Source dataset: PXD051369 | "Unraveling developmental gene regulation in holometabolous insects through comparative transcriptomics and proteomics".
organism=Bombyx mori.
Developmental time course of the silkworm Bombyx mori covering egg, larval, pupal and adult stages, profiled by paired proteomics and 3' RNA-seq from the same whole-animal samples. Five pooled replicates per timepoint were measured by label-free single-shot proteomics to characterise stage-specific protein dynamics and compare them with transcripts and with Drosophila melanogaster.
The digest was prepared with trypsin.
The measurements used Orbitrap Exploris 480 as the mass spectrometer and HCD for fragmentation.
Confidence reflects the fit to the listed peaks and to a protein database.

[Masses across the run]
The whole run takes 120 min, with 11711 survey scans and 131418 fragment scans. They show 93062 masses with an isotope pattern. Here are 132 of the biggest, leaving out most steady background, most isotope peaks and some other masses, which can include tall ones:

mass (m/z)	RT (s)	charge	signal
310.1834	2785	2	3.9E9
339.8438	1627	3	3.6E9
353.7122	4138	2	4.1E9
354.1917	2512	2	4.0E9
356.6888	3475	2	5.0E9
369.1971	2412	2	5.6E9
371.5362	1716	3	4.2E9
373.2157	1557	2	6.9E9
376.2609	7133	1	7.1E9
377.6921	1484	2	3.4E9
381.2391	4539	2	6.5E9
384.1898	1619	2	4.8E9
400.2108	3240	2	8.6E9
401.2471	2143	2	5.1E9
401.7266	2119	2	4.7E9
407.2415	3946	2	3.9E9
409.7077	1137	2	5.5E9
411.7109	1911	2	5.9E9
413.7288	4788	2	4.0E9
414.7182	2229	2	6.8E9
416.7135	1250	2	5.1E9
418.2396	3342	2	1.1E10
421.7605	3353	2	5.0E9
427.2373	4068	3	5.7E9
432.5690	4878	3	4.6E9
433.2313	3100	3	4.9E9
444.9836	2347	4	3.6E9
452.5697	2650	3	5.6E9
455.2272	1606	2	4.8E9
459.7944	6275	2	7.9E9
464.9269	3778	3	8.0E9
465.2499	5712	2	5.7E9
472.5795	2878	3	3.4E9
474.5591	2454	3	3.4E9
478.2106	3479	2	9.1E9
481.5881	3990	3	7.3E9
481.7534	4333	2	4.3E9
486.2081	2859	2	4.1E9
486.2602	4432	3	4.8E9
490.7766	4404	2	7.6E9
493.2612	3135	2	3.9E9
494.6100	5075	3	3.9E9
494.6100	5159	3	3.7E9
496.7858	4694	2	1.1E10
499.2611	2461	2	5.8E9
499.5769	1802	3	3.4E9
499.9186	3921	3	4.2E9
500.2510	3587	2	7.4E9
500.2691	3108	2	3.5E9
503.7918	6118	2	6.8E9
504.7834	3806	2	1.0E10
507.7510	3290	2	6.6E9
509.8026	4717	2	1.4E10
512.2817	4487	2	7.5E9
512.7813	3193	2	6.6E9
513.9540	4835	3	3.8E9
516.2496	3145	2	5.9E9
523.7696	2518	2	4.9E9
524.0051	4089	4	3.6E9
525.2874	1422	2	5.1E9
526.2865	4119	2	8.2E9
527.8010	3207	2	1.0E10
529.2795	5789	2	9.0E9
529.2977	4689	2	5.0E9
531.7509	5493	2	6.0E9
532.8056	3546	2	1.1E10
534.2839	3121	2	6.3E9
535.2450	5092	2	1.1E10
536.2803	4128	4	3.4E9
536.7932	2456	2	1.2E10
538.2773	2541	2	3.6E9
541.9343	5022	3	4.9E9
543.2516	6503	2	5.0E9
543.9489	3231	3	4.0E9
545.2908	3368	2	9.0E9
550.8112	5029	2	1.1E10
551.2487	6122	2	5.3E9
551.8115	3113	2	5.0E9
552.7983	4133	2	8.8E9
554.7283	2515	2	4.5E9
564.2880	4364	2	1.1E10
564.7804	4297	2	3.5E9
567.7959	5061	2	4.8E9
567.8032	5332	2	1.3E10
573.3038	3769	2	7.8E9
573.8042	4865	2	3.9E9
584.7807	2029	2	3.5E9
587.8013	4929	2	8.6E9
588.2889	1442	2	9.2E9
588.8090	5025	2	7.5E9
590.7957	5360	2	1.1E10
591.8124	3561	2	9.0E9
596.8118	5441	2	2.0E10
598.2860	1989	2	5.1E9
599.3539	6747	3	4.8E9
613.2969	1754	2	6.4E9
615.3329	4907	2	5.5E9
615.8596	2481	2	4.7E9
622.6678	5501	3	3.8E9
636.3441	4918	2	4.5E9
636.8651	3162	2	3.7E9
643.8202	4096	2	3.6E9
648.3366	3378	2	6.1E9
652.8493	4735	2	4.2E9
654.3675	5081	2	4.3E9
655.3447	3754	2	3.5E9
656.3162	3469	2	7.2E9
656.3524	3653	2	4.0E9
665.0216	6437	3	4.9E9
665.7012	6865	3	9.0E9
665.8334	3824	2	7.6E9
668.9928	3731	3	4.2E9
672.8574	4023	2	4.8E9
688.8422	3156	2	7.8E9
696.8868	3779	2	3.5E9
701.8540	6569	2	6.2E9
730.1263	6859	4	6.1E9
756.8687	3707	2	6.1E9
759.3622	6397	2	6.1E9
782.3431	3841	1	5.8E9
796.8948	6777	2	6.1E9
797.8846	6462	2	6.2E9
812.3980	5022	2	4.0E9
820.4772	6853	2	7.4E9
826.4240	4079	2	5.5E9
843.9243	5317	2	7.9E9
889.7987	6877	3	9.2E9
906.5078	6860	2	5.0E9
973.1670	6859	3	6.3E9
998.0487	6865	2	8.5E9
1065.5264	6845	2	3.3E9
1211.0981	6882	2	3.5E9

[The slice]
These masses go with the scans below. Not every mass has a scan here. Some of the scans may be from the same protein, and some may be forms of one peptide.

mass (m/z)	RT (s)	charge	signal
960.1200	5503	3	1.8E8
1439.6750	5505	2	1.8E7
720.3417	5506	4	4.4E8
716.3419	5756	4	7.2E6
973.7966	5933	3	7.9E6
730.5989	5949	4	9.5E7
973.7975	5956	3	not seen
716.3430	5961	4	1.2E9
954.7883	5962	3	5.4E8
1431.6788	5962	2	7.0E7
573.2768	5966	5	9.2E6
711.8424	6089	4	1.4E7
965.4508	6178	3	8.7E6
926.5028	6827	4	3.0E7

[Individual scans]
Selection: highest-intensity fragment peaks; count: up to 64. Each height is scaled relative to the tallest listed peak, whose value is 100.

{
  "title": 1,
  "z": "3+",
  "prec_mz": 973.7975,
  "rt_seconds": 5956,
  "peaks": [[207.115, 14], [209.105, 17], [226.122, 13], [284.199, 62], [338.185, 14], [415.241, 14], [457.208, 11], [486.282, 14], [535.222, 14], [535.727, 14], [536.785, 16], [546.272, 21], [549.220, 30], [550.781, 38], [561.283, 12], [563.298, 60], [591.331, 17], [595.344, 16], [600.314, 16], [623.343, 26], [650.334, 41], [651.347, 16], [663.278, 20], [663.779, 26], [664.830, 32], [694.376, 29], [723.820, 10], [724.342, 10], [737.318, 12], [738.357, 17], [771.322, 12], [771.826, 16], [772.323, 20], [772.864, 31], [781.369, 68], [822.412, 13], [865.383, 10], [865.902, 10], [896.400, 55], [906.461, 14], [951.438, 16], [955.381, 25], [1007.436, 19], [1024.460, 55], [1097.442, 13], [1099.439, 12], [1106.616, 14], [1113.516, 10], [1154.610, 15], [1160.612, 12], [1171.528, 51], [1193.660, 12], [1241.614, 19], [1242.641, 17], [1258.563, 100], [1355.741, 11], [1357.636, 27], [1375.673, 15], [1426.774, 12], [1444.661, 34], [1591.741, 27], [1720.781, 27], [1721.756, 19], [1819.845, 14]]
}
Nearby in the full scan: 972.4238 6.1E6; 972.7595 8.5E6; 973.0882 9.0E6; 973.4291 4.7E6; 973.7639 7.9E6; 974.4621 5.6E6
Call: AIVMAHAPDH[Carbamidomethyl]VEFSVSFQDMSPQYR
Confidence: moderate
Protein: Vitellogenin (VG, Q27309), if the peptide is right
Identified fragments: internal AH (209.105), internal PQ (226.122), b3 (284.199), y2 (338.185), b4 (415.241), b5 (486.282), y4-NH3 (546.272), b10^2+ (550.781), y4 (563.298), a6 (595.344), b11^2+ (600.314), b6 (623.343), y5 (650.334), b12^2+ (664.830), b7 (694.376), b13^2+ (738.357), y6 (781.369), b15-H2O^2+ (822.412), y7 (896.400), b9 (906.461), y8-NH3 (1007.436), y8 (1024.460), y18^2+ (1113.516), y9 (1171.528), y10 (1258.563), y11 (1357.636), y12 (1444.661), y13 (1591.741), y14 (1720.781), y15 (1819.845)

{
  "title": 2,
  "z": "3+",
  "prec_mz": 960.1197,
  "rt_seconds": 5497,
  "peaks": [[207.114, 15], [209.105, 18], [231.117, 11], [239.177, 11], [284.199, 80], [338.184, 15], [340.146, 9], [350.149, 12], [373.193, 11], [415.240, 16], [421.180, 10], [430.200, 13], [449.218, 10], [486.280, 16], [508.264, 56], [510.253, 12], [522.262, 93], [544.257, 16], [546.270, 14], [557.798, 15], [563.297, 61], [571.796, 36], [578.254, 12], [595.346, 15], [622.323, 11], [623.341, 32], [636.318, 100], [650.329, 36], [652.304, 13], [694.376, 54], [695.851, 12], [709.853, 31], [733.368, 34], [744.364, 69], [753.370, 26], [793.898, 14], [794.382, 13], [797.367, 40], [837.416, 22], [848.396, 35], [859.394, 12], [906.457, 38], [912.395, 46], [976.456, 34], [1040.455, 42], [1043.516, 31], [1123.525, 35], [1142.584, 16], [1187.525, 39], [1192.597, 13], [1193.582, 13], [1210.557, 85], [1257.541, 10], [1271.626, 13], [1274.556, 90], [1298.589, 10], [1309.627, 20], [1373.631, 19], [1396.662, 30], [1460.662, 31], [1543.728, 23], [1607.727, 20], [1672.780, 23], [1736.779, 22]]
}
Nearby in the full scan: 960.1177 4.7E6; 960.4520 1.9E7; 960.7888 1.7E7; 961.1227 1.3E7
Call: AIVMAHAPDHVEFSVSFQDM[Oxidation]SPQYR
Confidence: very strong
Protein: Vitellogenin (VG, Q27309)
Identified fragments: internal AH (209.105), internal VM (231.117), b3 (284.199), y2 (338.184), internal MAH (340.146), internal PDH (350.149), b4 (415.240), y3-NH3 (449.218), b5 (486.280), b10^2+ (522.262), y4-NH3 (546.270), y4 (563.297), b11^2+ (571.796), a6 (595.346), b6 (623.341), b12^2+ (636.318), y5 (650.329), b7 (694.376), b13^2+ (709.853), y6-CH4SO (733.368), b14-H2O^2+ (744.364), b14^2+ (753.370), b15-H2O^2+ (793.898), y6 (797.367), b16-H2O^2+ (837.416), y7-CH4SO (848.396), b9 (906.457), y7 (912.395), y8-CH4SO (976.456), y8 (1040.455), b10 (1043.516), y9-CH4SO (1123.525), b11 (1142.584), y9 (1187.525), y10-CH4SO (1210.557), y10-NH3 (1257.541), b12 (1271.626), y10 (1274.556), y11-CH4SO (1309.627), y11 (1373.631), y12-CH4SO (1396.662), y12 (1460.662), y13-CH4SO (1543.728), y13 (1607.727), y14-CH4SO (1672.780), y14 (1736.779)

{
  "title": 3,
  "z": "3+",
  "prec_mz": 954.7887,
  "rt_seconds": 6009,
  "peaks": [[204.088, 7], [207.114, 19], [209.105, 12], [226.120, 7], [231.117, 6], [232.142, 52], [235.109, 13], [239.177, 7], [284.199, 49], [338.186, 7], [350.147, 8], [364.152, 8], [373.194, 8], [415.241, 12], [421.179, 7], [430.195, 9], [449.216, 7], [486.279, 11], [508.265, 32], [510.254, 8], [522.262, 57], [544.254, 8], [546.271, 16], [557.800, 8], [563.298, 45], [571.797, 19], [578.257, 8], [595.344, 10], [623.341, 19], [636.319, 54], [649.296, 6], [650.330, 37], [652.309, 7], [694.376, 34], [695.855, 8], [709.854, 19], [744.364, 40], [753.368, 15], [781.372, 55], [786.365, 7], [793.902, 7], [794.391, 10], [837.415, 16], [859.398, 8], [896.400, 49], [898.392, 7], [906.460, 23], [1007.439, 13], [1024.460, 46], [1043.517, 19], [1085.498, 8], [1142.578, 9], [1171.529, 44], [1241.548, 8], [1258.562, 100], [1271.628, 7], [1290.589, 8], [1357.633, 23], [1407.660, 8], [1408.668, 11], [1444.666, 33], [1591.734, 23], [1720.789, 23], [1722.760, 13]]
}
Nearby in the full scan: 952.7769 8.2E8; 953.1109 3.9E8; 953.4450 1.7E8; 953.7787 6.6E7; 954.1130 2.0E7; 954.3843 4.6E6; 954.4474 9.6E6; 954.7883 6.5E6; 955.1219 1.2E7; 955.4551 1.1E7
Against scan 2, this peptide measures about 15.99 Da lighter. The peaks in common include scan 2's b11^2+, b12, b12^2+, b13^2+, b14^2+, y2, y4 and y5. Moved by the same mass: that scan's y6 to 781.372, y7 to 896.400, y8 to 1024.460, y9 to 1171.529, y10 to 1258.562.
Call: AIVMAHAPDHVEFSVSFQDMSPQYR
Confidence: very strong
Protein: Vitellogenin (VG, Q27309)
Identified fragments: internal FS-CO (207.114), internal AH (209.105), internal PQ (226.120), internal VM (231.117), internal FS (235.109), b3 (284.199), y2 (338.186), internal PDH (350.147), internal EFS (364.152), b4 (415.241), y3-NH3 (449.216), b5 (486.279), b10^2+ (522.262), y4-NH3 (546.271), y4 (563.298), b11^2+ (571.797), a6 (595.344), b6 (623.341), b12^2+ (636.319), y5 (650.330), b7 (694.376), b13^2+ (709.854), b14-H2O^2+ (744.364), b14^2+ (753.368), y6 (781.372), b15-H2O^2+ (793.902), b16-H2O^2+ (837.415), y7 (896.400), b9 (906.460), y8-NH3 (1007.439), y8 (1024.460), b10 (1043.517), b11 (1142.578), y9 (1171.529), y10 (1258.562), b12 (1271.628), y11 (1357.633), y12 (1444.666), y13 (1591.734), y14 (1720.789)

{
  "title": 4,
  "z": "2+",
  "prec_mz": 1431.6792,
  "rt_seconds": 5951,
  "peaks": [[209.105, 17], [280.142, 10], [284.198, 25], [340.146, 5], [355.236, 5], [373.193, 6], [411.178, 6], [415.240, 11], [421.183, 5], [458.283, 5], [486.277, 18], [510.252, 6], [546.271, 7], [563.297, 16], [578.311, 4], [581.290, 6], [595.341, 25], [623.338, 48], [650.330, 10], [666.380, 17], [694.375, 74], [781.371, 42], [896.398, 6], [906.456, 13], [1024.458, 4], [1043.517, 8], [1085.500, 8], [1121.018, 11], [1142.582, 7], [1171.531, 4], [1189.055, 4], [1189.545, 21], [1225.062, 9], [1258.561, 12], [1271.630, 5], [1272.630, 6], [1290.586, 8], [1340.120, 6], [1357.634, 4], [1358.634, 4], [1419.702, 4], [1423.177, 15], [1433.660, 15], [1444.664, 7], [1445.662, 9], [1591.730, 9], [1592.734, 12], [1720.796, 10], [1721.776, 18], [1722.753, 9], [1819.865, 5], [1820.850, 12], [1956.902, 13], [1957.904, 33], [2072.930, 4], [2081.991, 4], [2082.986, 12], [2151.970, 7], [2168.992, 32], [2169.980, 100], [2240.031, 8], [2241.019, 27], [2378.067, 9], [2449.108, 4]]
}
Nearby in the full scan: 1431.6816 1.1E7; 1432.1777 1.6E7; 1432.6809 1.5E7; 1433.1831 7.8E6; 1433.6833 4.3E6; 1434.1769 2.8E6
The same neutral mass as scan 3, at another charge. Shared peaks include scan 3's y6, y7, y8, y9, y10, y11, y12 and y13.
Call: AIVMAHAPDHVEFSVSFQDMSPQYR
Confidence: very strong
Protein: Vitellogenin (VG, Q27309)
Identified fragments: internal AH (209.105), internal AHA (280.142), b3 (284.198), internal MAH (340.146), b4 (415.240), internal HAPD (421.183), a5 (458.283), b5 (486.277), y4-NH3 (546.271), y4 (563.297), a6 (595.341), b6 (623.338), y5 (650.330), a7 (666.380), b7 (694.375), y6 (781.371), y7 (896.398), b9 (906.456), y8 (1024.458), b10 (1043.517), b11 (1142.582), y9 (1171.531), y20^2+ (1189.055), y10 (1258.561), b12 (1271.630), b12 isotope (1272.630), y11 (1357.634), y11 isotope (1358.634), precursor-NH3^2+ (1423.177), y12 (1444.664), y12 isotope (1445.662), y13 (1591.730), y13 isotope (1592.734), y16 (1956.902), b19 (2081.991), y18-NH3 (2151.970), y18 (2168.992), y19 (2240.031)

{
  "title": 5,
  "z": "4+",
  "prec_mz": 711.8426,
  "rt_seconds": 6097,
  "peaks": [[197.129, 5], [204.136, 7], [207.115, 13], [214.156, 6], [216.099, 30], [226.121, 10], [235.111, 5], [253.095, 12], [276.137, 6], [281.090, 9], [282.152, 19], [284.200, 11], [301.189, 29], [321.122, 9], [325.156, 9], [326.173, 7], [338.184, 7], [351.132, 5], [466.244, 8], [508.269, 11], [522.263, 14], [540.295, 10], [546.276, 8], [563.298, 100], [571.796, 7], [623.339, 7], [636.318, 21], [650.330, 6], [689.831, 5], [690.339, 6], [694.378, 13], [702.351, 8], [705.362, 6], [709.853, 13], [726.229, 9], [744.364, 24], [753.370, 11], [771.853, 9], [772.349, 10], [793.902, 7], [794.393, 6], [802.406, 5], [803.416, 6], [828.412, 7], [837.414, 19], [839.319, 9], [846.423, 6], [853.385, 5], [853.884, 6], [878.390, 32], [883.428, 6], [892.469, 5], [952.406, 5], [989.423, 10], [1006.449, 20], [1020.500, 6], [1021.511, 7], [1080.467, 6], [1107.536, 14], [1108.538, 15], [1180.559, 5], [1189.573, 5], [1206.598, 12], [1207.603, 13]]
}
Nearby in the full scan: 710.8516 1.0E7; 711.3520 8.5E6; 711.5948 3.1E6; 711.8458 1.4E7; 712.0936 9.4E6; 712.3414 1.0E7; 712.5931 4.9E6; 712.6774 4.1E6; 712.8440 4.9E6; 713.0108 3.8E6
Relative to scan 4, the neutral mass is about 18.00 Da lighter. Recurring here: scan 4's b3, b6, b7, y4 and y5. Shifted by that mass: scan 4's y7 to 878.390, y8 to 1006.449.
Call: AIVMAHAPDHVEFSVSFQD[Dehydrated]MSPQYR
Confidence: strong
Protein: Vitellogenin (VG, Q27309)
Identified fragments: internal FS-CO (207.115), internal PQ (226.121), internal FS (235.111), internal DH (253.095), internal FQ (276.137), y4^2+ (282.152), b3 (284.200), y2 (338.184), y3 (466.244), b10^2+ (522.263), y4-NH3 (546.276), y4 (563.298), b11^2+ (571.796), b6 (623.339), b12^2+ (636.318), y5 (650.330), b7 (694.378), b13^2+ (709.853), b14-H2O^2+ (744.364), b14^2+ (753.370), b15-H2O^2+ (793.902), b16-H2O^2+ (837.414), b16^2+ (846.423), y7 (878.390), y8-NH3 (989.423), y8 (1006.449)

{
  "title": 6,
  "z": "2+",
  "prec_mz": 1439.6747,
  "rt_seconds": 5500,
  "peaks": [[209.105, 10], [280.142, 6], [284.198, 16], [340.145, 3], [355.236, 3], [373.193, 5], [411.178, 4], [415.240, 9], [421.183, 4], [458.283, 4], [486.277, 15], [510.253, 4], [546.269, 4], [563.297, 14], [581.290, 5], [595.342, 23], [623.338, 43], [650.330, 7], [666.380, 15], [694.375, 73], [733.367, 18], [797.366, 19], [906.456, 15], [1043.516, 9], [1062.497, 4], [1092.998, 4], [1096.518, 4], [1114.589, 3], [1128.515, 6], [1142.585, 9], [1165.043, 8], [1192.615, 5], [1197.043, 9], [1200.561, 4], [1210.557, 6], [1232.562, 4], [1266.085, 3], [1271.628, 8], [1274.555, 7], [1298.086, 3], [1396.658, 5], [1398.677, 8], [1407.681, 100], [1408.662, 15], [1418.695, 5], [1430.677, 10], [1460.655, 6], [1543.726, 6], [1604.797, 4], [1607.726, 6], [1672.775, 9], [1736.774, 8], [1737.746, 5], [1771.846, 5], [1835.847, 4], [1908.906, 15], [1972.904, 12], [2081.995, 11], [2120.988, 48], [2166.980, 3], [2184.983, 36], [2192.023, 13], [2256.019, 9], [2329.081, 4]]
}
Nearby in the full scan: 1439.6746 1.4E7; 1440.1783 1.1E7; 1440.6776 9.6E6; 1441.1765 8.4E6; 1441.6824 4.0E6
The same neutral mass as scan 2, in a different charge state and at about the same time. Recurring here: scan 2's b12, y4, y5, y6, y10, y12, y13 and y14.
Call: AIVMAHAPDHVEFSVSFQDM[Oxidation]SPQYR
Confidence: very strong
Protein: Vitellogenin (VG, Q27309)
Identified fragments: internal AH (209.105), internal AHA (280.142), b3 (284.198), internal MAH (340.145), b4 (415.240), internal HAPD (421.183), a5 (458.283), b5 (486.277), y4-NH3 (546.269), y4 (563.297), a6 (595.342), b6 (623.338), y5 (650.330), a7 (666.380), b7 (694.375), y6-CH4SO (733.367), y6 (797.366), b9 (906.456), b10 (1043.516), y18^2+ (1092.998), y19-CH4SO^2+ (1096.518), a11 (1114.589), y19^2+ (1128.515), b11 (1142.585), y20-CH4SO^2+ (1165.043), y20^2+ (1197.043), y21-CH4SO^2+ (1200.561), y10-CH4SO (1210.557), y21^2+ (1232.562), y22-CH4SO^2+ (1266.085), b12 (1271.628), y10 (1274.555), y22^2+ (1298.086), y12-CH4SO (1396.658), precursor-CH4SO^2+ (1407.681), b13 (1418.695), precursor-H2O^2+ (1430.677), y12 (1460.655), y13-CH4SO (1543.726), b15 (1604.797), y13 (1607.726), y14-CH4SO (1672.775), y14 (1736.774), y15-CH4SO (1771.846), y15 (1835.847), y16-CH4SO (1908.906), y16 (1972.904), b19 (2081.995), y18-CH4SO (2120.988), y18-H2O (2166.980), y18 (2184.983), y19-CH4SO (2192.023), y19 (2256.019), y20-CH4SO (2329.081)

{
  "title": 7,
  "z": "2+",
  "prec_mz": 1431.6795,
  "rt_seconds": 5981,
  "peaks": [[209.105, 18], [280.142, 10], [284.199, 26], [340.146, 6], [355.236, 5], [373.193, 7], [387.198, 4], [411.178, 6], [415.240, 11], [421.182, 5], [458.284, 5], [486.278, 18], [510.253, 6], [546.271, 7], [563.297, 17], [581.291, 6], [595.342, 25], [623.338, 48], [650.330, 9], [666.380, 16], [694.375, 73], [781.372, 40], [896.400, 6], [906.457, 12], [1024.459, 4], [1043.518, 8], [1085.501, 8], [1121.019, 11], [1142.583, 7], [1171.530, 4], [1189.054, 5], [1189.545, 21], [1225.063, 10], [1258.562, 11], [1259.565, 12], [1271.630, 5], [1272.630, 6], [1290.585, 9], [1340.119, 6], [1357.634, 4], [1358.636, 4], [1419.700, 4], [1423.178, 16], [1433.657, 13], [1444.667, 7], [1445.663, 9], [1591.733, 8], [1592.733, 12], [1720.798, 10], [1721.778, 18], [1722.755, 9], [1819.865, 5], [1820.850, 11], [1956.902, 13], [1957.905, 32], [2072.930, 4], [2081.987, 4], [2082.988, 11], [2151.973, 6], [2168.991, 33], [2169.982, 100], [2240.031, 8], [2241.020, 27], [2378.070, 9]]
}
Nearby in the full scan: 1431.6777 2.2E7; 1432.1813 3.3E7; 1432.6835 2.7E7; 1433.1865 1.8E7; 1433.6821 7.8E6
Same neutral mass as scan 3, in a different charge state and at about the same time. Recurring here: scan 3's y6, y7, y8, y9, y10, y11, y12 and y13.
Call: AIVMAHAPDHVEFSVSFQDMSPQYR
Confidence: very strong
Protein: Vitellogenin (VG, Q27309)
Identified fragments: internal AH (209.105), internal AHA (280.142), b3 (284.199), internal MAH (340.146), b4 (415.240), a5 (458.284), b5 (486.278), y4-NH3 (546.271), y4 (563.297), a6 (595.342), b6 (623.338), y5 (650.330), a7 (666.380), b7 (694.375), y6 (781.372), y7 (896.400), b9 (906.457), y8 (1024.459), b10 (1043.518), b11 (1142.583), y9 (1171.530), y20^2+ (1189.054), y10 (1258.562), y10 isotope (1259.565), b12 (1271.630), b12 isotope (1272.630), y11 (1357.634), y11 isotope (1358.636), precursor-NH3^2+ (1423.178), y12 (1444.667), y12 isotope (1445.663), y13 (1591.733), y13 isotope (1592.733), y16 (1956.902), b19 (2081.987), y18-NH3 (2151.973), y18 (2168.991), y19 (2240.031)

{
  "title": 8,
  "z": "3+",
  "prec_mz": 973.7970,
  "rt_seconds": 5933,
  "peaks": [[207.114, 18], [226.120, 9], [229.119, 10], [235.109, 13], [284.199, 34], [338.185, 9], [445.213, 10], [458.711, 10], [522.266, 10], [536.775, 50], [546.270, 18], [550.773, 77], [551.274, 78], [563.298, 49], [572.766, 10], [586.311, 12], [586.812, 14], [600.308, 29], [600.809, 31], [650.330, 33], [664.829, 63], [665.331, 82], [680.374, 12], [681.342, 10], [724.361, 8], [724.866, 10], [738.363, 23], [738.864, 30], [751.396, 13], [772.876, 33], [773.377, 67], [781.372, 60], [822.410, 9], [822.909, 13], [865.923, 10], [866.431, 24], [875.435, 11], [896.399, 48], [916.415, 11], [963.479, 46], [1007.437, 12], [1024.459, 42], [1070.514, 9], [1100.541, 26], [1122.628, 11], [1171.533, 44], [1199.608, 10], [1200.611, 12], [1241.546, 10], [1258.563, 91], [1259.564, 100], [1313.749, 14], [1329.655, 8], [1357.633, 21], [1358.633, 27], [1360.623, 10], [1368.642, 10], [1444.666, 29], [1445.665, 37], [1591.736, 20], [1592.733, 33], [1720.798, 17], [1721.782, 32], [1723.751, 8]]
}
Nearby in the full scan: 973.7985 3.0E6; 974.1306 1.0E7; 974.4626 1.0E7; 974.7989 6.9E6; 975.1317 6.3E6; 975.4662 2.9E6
Against scan 7, the neutral mass is about 57.02 Da heavier. The peaks in common include that scan's y6, y7, y8, y9, y10, y11, y12 and y13. Moved by the same mass: scan 7's b7 to 751.396, b9 to 963.479, b10 to 1100.541, b11 to 1199.608.
Call: AIVMAH[Carbamidomethyl]APDHVEFSVSFQDMSPQYR
Confidence: weak
Also possible: AIVM[Carbamidomethyl]AHAPDHVEFSVSFQDMSPQYR - very weak
Same sequence; the site is what is uncertain.
Protein: Vitellogenin (VG, Q27309), if the peptide is right
Identified fragments under the best match: internal FS-CO (207.114), internal PQ (226.120), internal VE (229.119), internal FS (235.109), b3 (284.199), y2 (338.185), y4-NH3 (546.270), b10^2+ (550.773), b10^2+ isotope (551.274), y4 (563.298), b11^2+ (600.308), b11^2+ isotope (600.809), y5 (650.330), b12^2+ (664.829), b12^2+ isotope (665.331), b13^2+ (738.363), b13^2+ isotope (738.864), b7 (751.396), b14-H2O^2+ (772.876), y6 (781.372), b15-H2O^2+ (822.410), b15-H2O^2+ isotope (822.909), b16-H2O^2+ (865.923), y7 (896.399), b9 (963.479), y8-NH3 (1007.437), y8 (1024.459), b10 (1100.541), y9 (1171.533), b11 (1199.608), b11 isotope (1200.611), y10-NH3 (1241.546), y10 (1258.563), y10 isotope (1259.564), y11 (1357.633), y11 isotope (1358.633), y12 (1444.666), y12 isotope (1445.665), y13 (1591.736), y13 isotope (1592.733)

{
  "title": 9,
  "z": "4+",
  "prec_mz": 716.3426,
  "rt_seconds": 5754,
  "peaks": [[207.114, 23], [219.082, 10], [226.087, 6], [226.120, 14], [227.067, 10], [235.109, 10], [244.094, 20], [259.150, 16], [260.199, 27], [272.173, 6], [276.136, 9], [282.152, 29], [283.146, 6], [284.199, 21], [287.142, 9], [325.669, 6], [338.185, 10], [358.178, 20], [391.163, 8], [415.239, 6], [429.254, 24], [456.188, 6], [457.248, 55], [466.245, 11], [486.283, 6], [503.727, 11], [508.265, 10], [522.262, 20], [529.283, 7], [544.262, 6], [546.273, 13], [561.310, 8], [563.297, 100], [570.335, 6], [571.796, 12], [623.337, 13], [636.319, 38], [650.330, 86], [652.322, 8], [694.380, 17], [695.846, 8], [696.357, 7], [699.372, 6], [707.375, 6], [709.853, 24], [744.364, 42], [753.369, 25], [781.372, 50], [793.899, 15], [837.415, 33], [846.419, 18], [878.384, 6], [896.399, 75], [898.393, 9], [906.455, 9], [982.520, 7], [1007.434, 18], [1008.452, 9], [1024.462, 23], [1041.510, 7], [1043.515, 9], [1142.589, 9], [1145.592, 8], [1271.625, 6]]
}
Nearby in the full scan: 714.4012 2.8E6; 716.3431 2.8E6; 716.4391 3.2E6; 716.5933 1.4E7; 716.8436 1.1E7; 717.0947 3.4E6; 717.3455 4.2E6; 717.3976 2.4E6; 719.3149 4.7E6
The same neutral mass as scan 4, at another charge, but 3 min earlier. The peaks in common include scan 4's b10, b11, b12, y4, y5, y6, y7 and y8.
Call: AIVMAHAPDHVEFSVSFQDMSPQYR
Confidence: very strong
Protein: Vitellogenin (VG, Q27309)
Identified fragments: internal FS-CO (207.114), internal MS (219.082), internal PQ (226.120), internal FS (235.109), internal QD (244.094), internal FQ (276.136), y4^2+ (282.152), b3 (284.199), y5^2+ (325.669), y2 (338.185), internal FQD (391.163), b4 (415.239), y3 (466.245), b5 (486.283), y8-H2O^2+ (503.727), b10^2+ (522.262), y4-NH3 (546.273), y4 (563.297), b11^2+ (571.796), b6 (623.337), b12^2+ (636.319), y5 (650.330), b7 (694.380), b13^2+ (709.853), b14-H2O^2+ (744.364), b14^2+ (753.369), y6 (781.372), b15-H2O^2+ (793.899), b16-H2O^2+ (837.415), b16^2+ (846.419), y7-H2O (878.384), y7 (896.399), b9 (906.455), y8-NH3 (1007.434), y8 (1024.462), b10 (1043.515), b11 (1142.589), b12 (1271.625)

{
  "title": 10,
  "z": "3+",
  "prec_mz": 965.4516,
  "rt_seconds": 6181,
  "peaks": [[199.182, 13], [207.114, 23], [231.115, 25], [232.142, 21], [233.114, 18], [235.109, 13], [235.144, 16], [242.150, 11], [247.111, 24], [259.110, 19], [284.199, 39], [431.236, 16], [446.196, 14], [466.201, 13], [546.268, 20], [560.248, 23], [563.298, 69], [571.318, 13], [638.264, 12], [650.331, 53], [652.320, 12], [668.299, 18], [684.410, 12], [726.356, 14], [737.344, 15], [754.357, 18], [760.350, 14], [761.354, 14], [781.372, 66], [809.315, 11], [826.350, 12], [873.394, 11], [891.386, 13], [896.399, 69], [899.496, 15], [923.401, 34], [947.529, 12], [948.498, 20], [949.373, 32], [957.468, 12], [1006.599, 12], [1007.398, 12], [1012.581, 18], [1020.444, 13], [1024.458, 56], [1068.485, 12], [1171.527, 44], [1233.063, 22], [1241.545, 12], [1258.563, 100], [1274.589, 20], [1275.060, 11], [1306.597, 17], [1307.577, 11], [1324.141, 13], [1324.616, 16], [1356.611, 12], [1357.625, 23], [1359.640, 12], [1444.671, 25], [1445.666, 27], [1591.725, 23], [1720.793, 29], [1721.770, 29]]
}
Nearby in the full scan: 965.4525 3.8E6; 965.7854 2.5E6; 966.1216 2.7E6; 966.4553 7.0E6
Compared with scan 2, this peptide measures about 16.00 Da heavier. The peaks in common include scan 2's b3, y4 and y5. Moved by the same mass: scan 2's b4 to 431.236.
Call: AIVM[Oxidation]AH[Oxidation]APDHVEFSVSFQDMSPQYR
Confidence: moderate
Protein: Vitellogenin (VG, Q27309), if the peptide is right
Identified fragments: internal FS-CO (207.114), internal FS (235.109), internal VM[Oxidation] (247.111), b3 (284.199), b4 (431.236), y4-NH3 (546.268), y4 (563.298), y5 (650.331), y6 (781.372), y7 (896.399), y8 (1024.458), y9 (1171.527), y10-NH3 (1241.545), y10 (1258.563), y11 (1357.625), y12 (1444.671), y12 isotope (1445.666), y13 (1591.725)

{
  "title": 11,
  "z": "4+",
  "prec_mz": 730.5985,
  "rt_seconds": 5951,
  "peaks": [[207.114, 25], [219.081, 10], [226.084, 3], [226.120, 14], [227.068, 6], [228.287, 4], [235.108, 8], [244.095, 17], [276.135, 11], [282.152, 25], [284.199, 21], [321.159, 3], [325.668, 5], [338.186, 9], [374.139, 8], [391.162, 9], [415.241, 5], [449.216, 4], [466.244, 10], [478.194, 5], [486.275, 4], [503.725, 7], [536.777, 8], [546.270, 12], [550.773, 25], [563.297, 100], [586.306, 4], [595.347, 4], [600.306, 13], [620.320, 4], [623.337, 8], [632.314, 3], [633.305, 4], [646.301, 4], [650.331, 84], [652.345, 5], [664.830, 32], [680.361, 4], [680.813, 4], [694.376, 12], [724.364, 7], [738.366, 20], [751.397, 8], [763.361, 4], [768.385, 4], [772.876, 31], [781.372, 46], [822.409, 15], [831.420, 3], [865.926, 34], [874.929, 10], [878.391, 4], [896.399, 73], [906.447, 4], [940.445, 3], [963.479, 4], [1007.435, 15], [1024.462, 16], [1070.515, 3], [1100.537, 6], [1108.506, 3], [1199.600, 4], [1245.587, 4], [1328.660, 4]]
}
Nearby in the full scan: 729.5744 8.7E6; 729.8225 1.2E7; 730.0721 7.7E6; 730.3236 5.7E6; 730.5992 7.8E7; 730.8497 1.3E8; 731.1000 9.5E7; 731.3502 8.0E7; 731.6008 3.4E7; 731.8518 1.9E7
Call: AIVMAH[Carbamidomethyl]APDHVEFSVSFQDMSPQYR
Confidence: weak
Also possible: AIVMAHAPD[Carbamidomethyl]HVEFSVSFQDMSPQYR - very weak; AIVMAHAPDH[Carbamidomethyl]VEFSVSFQDMSPQYR - very weak
Same sequence; the site is what is uncertain.
Protein: Vitellogenin (VG, Q27309), if the peptide is right
Identified fragments under the best match: internal FS-CO (207.114), internal MS (219.081), internal PQ (226.120), internal FS (235.108), internal QD (244.095), internal FQ (276.135), y4^2+ (282.152), b3 (284.199), y2-NH3 (321.159), y5^2+ (325.668), y2 (338.186), internal FQD (391.162), b4 (415.241), y3-NH3 (449.216), y3 (466.244), internal SFQD (478.194), b5 (486.275), y8-H2O^2+ (503.725), y4-NH3 (546.270), b10^2+ (550.773), y4 (563.297), b11^2+ (600.306), y5-H2O (632.314), y5-NH3 (633.305), y5 (650.331), b12^2+ (664.830), b6 (680.361), b13^2+ (738.366), b7 (751.397), y6-H2O (763.361), b14-H2O^2+ (772.876), y6 (781.372), b15-H2O^2+ (822.409), b15^2+ (831.420), b16-H2O^2+ (865.926), b16^2+ (874.929), y7-H2O (878.391), y7 (896.399), b9 (963.479), y8-NH3 (1007.435), y8 (1024.462), b10 (1100.537), b11 (1199.600), b12 (1328.660)

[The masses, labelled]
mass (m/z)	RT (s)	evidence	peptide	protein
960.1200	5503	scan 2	AIVMAHAPDHVEFSVSFQDM[Oxidation]SPQYR	VG
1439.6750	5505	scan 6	AIVMAHAPDHVEFSVSFQDM[Oxidation]SPQYR	VG
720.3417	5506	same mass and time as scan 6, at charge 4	AIVMAHAPDHVEFSVSFQDM[Oxidation]SPQYR	VG
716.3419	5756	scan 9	AIVMAHAPDHVEFSVSFQDMSPQYR	VG
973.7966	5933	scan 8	AIVMAH[Carbamidomethyl]APDHVEFSVSFQDMSPQYR (uncertain)	VG, if the peptide is right
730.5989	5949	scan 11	AIVMAH[Carbamidomethyl]APDHVEFSVSFQDMSPQYR (only a guess)	VG, if the peptide is right
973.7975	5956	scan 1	AIVMAHAPDH[Carbamidomethyl]VEFSVSFQDMSPQYR (uncertain)	VG, if the peptide is right
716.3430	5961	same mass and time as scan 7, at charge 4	AIVMAHAPDHVEFSVSFQDMSPQYR	VG
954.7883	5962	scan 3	AIVMAHAPDHVEFSVSFQDMSPQYR	VG
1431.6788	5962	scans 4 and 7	AIVMAHAPDHVEFSVSFQDMSPQYR	VG
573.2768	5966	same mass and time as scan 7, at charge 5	AIVMAHAPDHVEFSVSFQDMSPQYR	VG
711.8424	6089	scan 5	AIVMAHAPDHVEFSVSFQD[Dehydrated]MSPQYR	VG
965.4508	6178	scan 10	AIVM[Oxidation]AH[Oxidation]APDHVEFSVSFQDMSPQYR (uncertain)	VG, if the peptide is right
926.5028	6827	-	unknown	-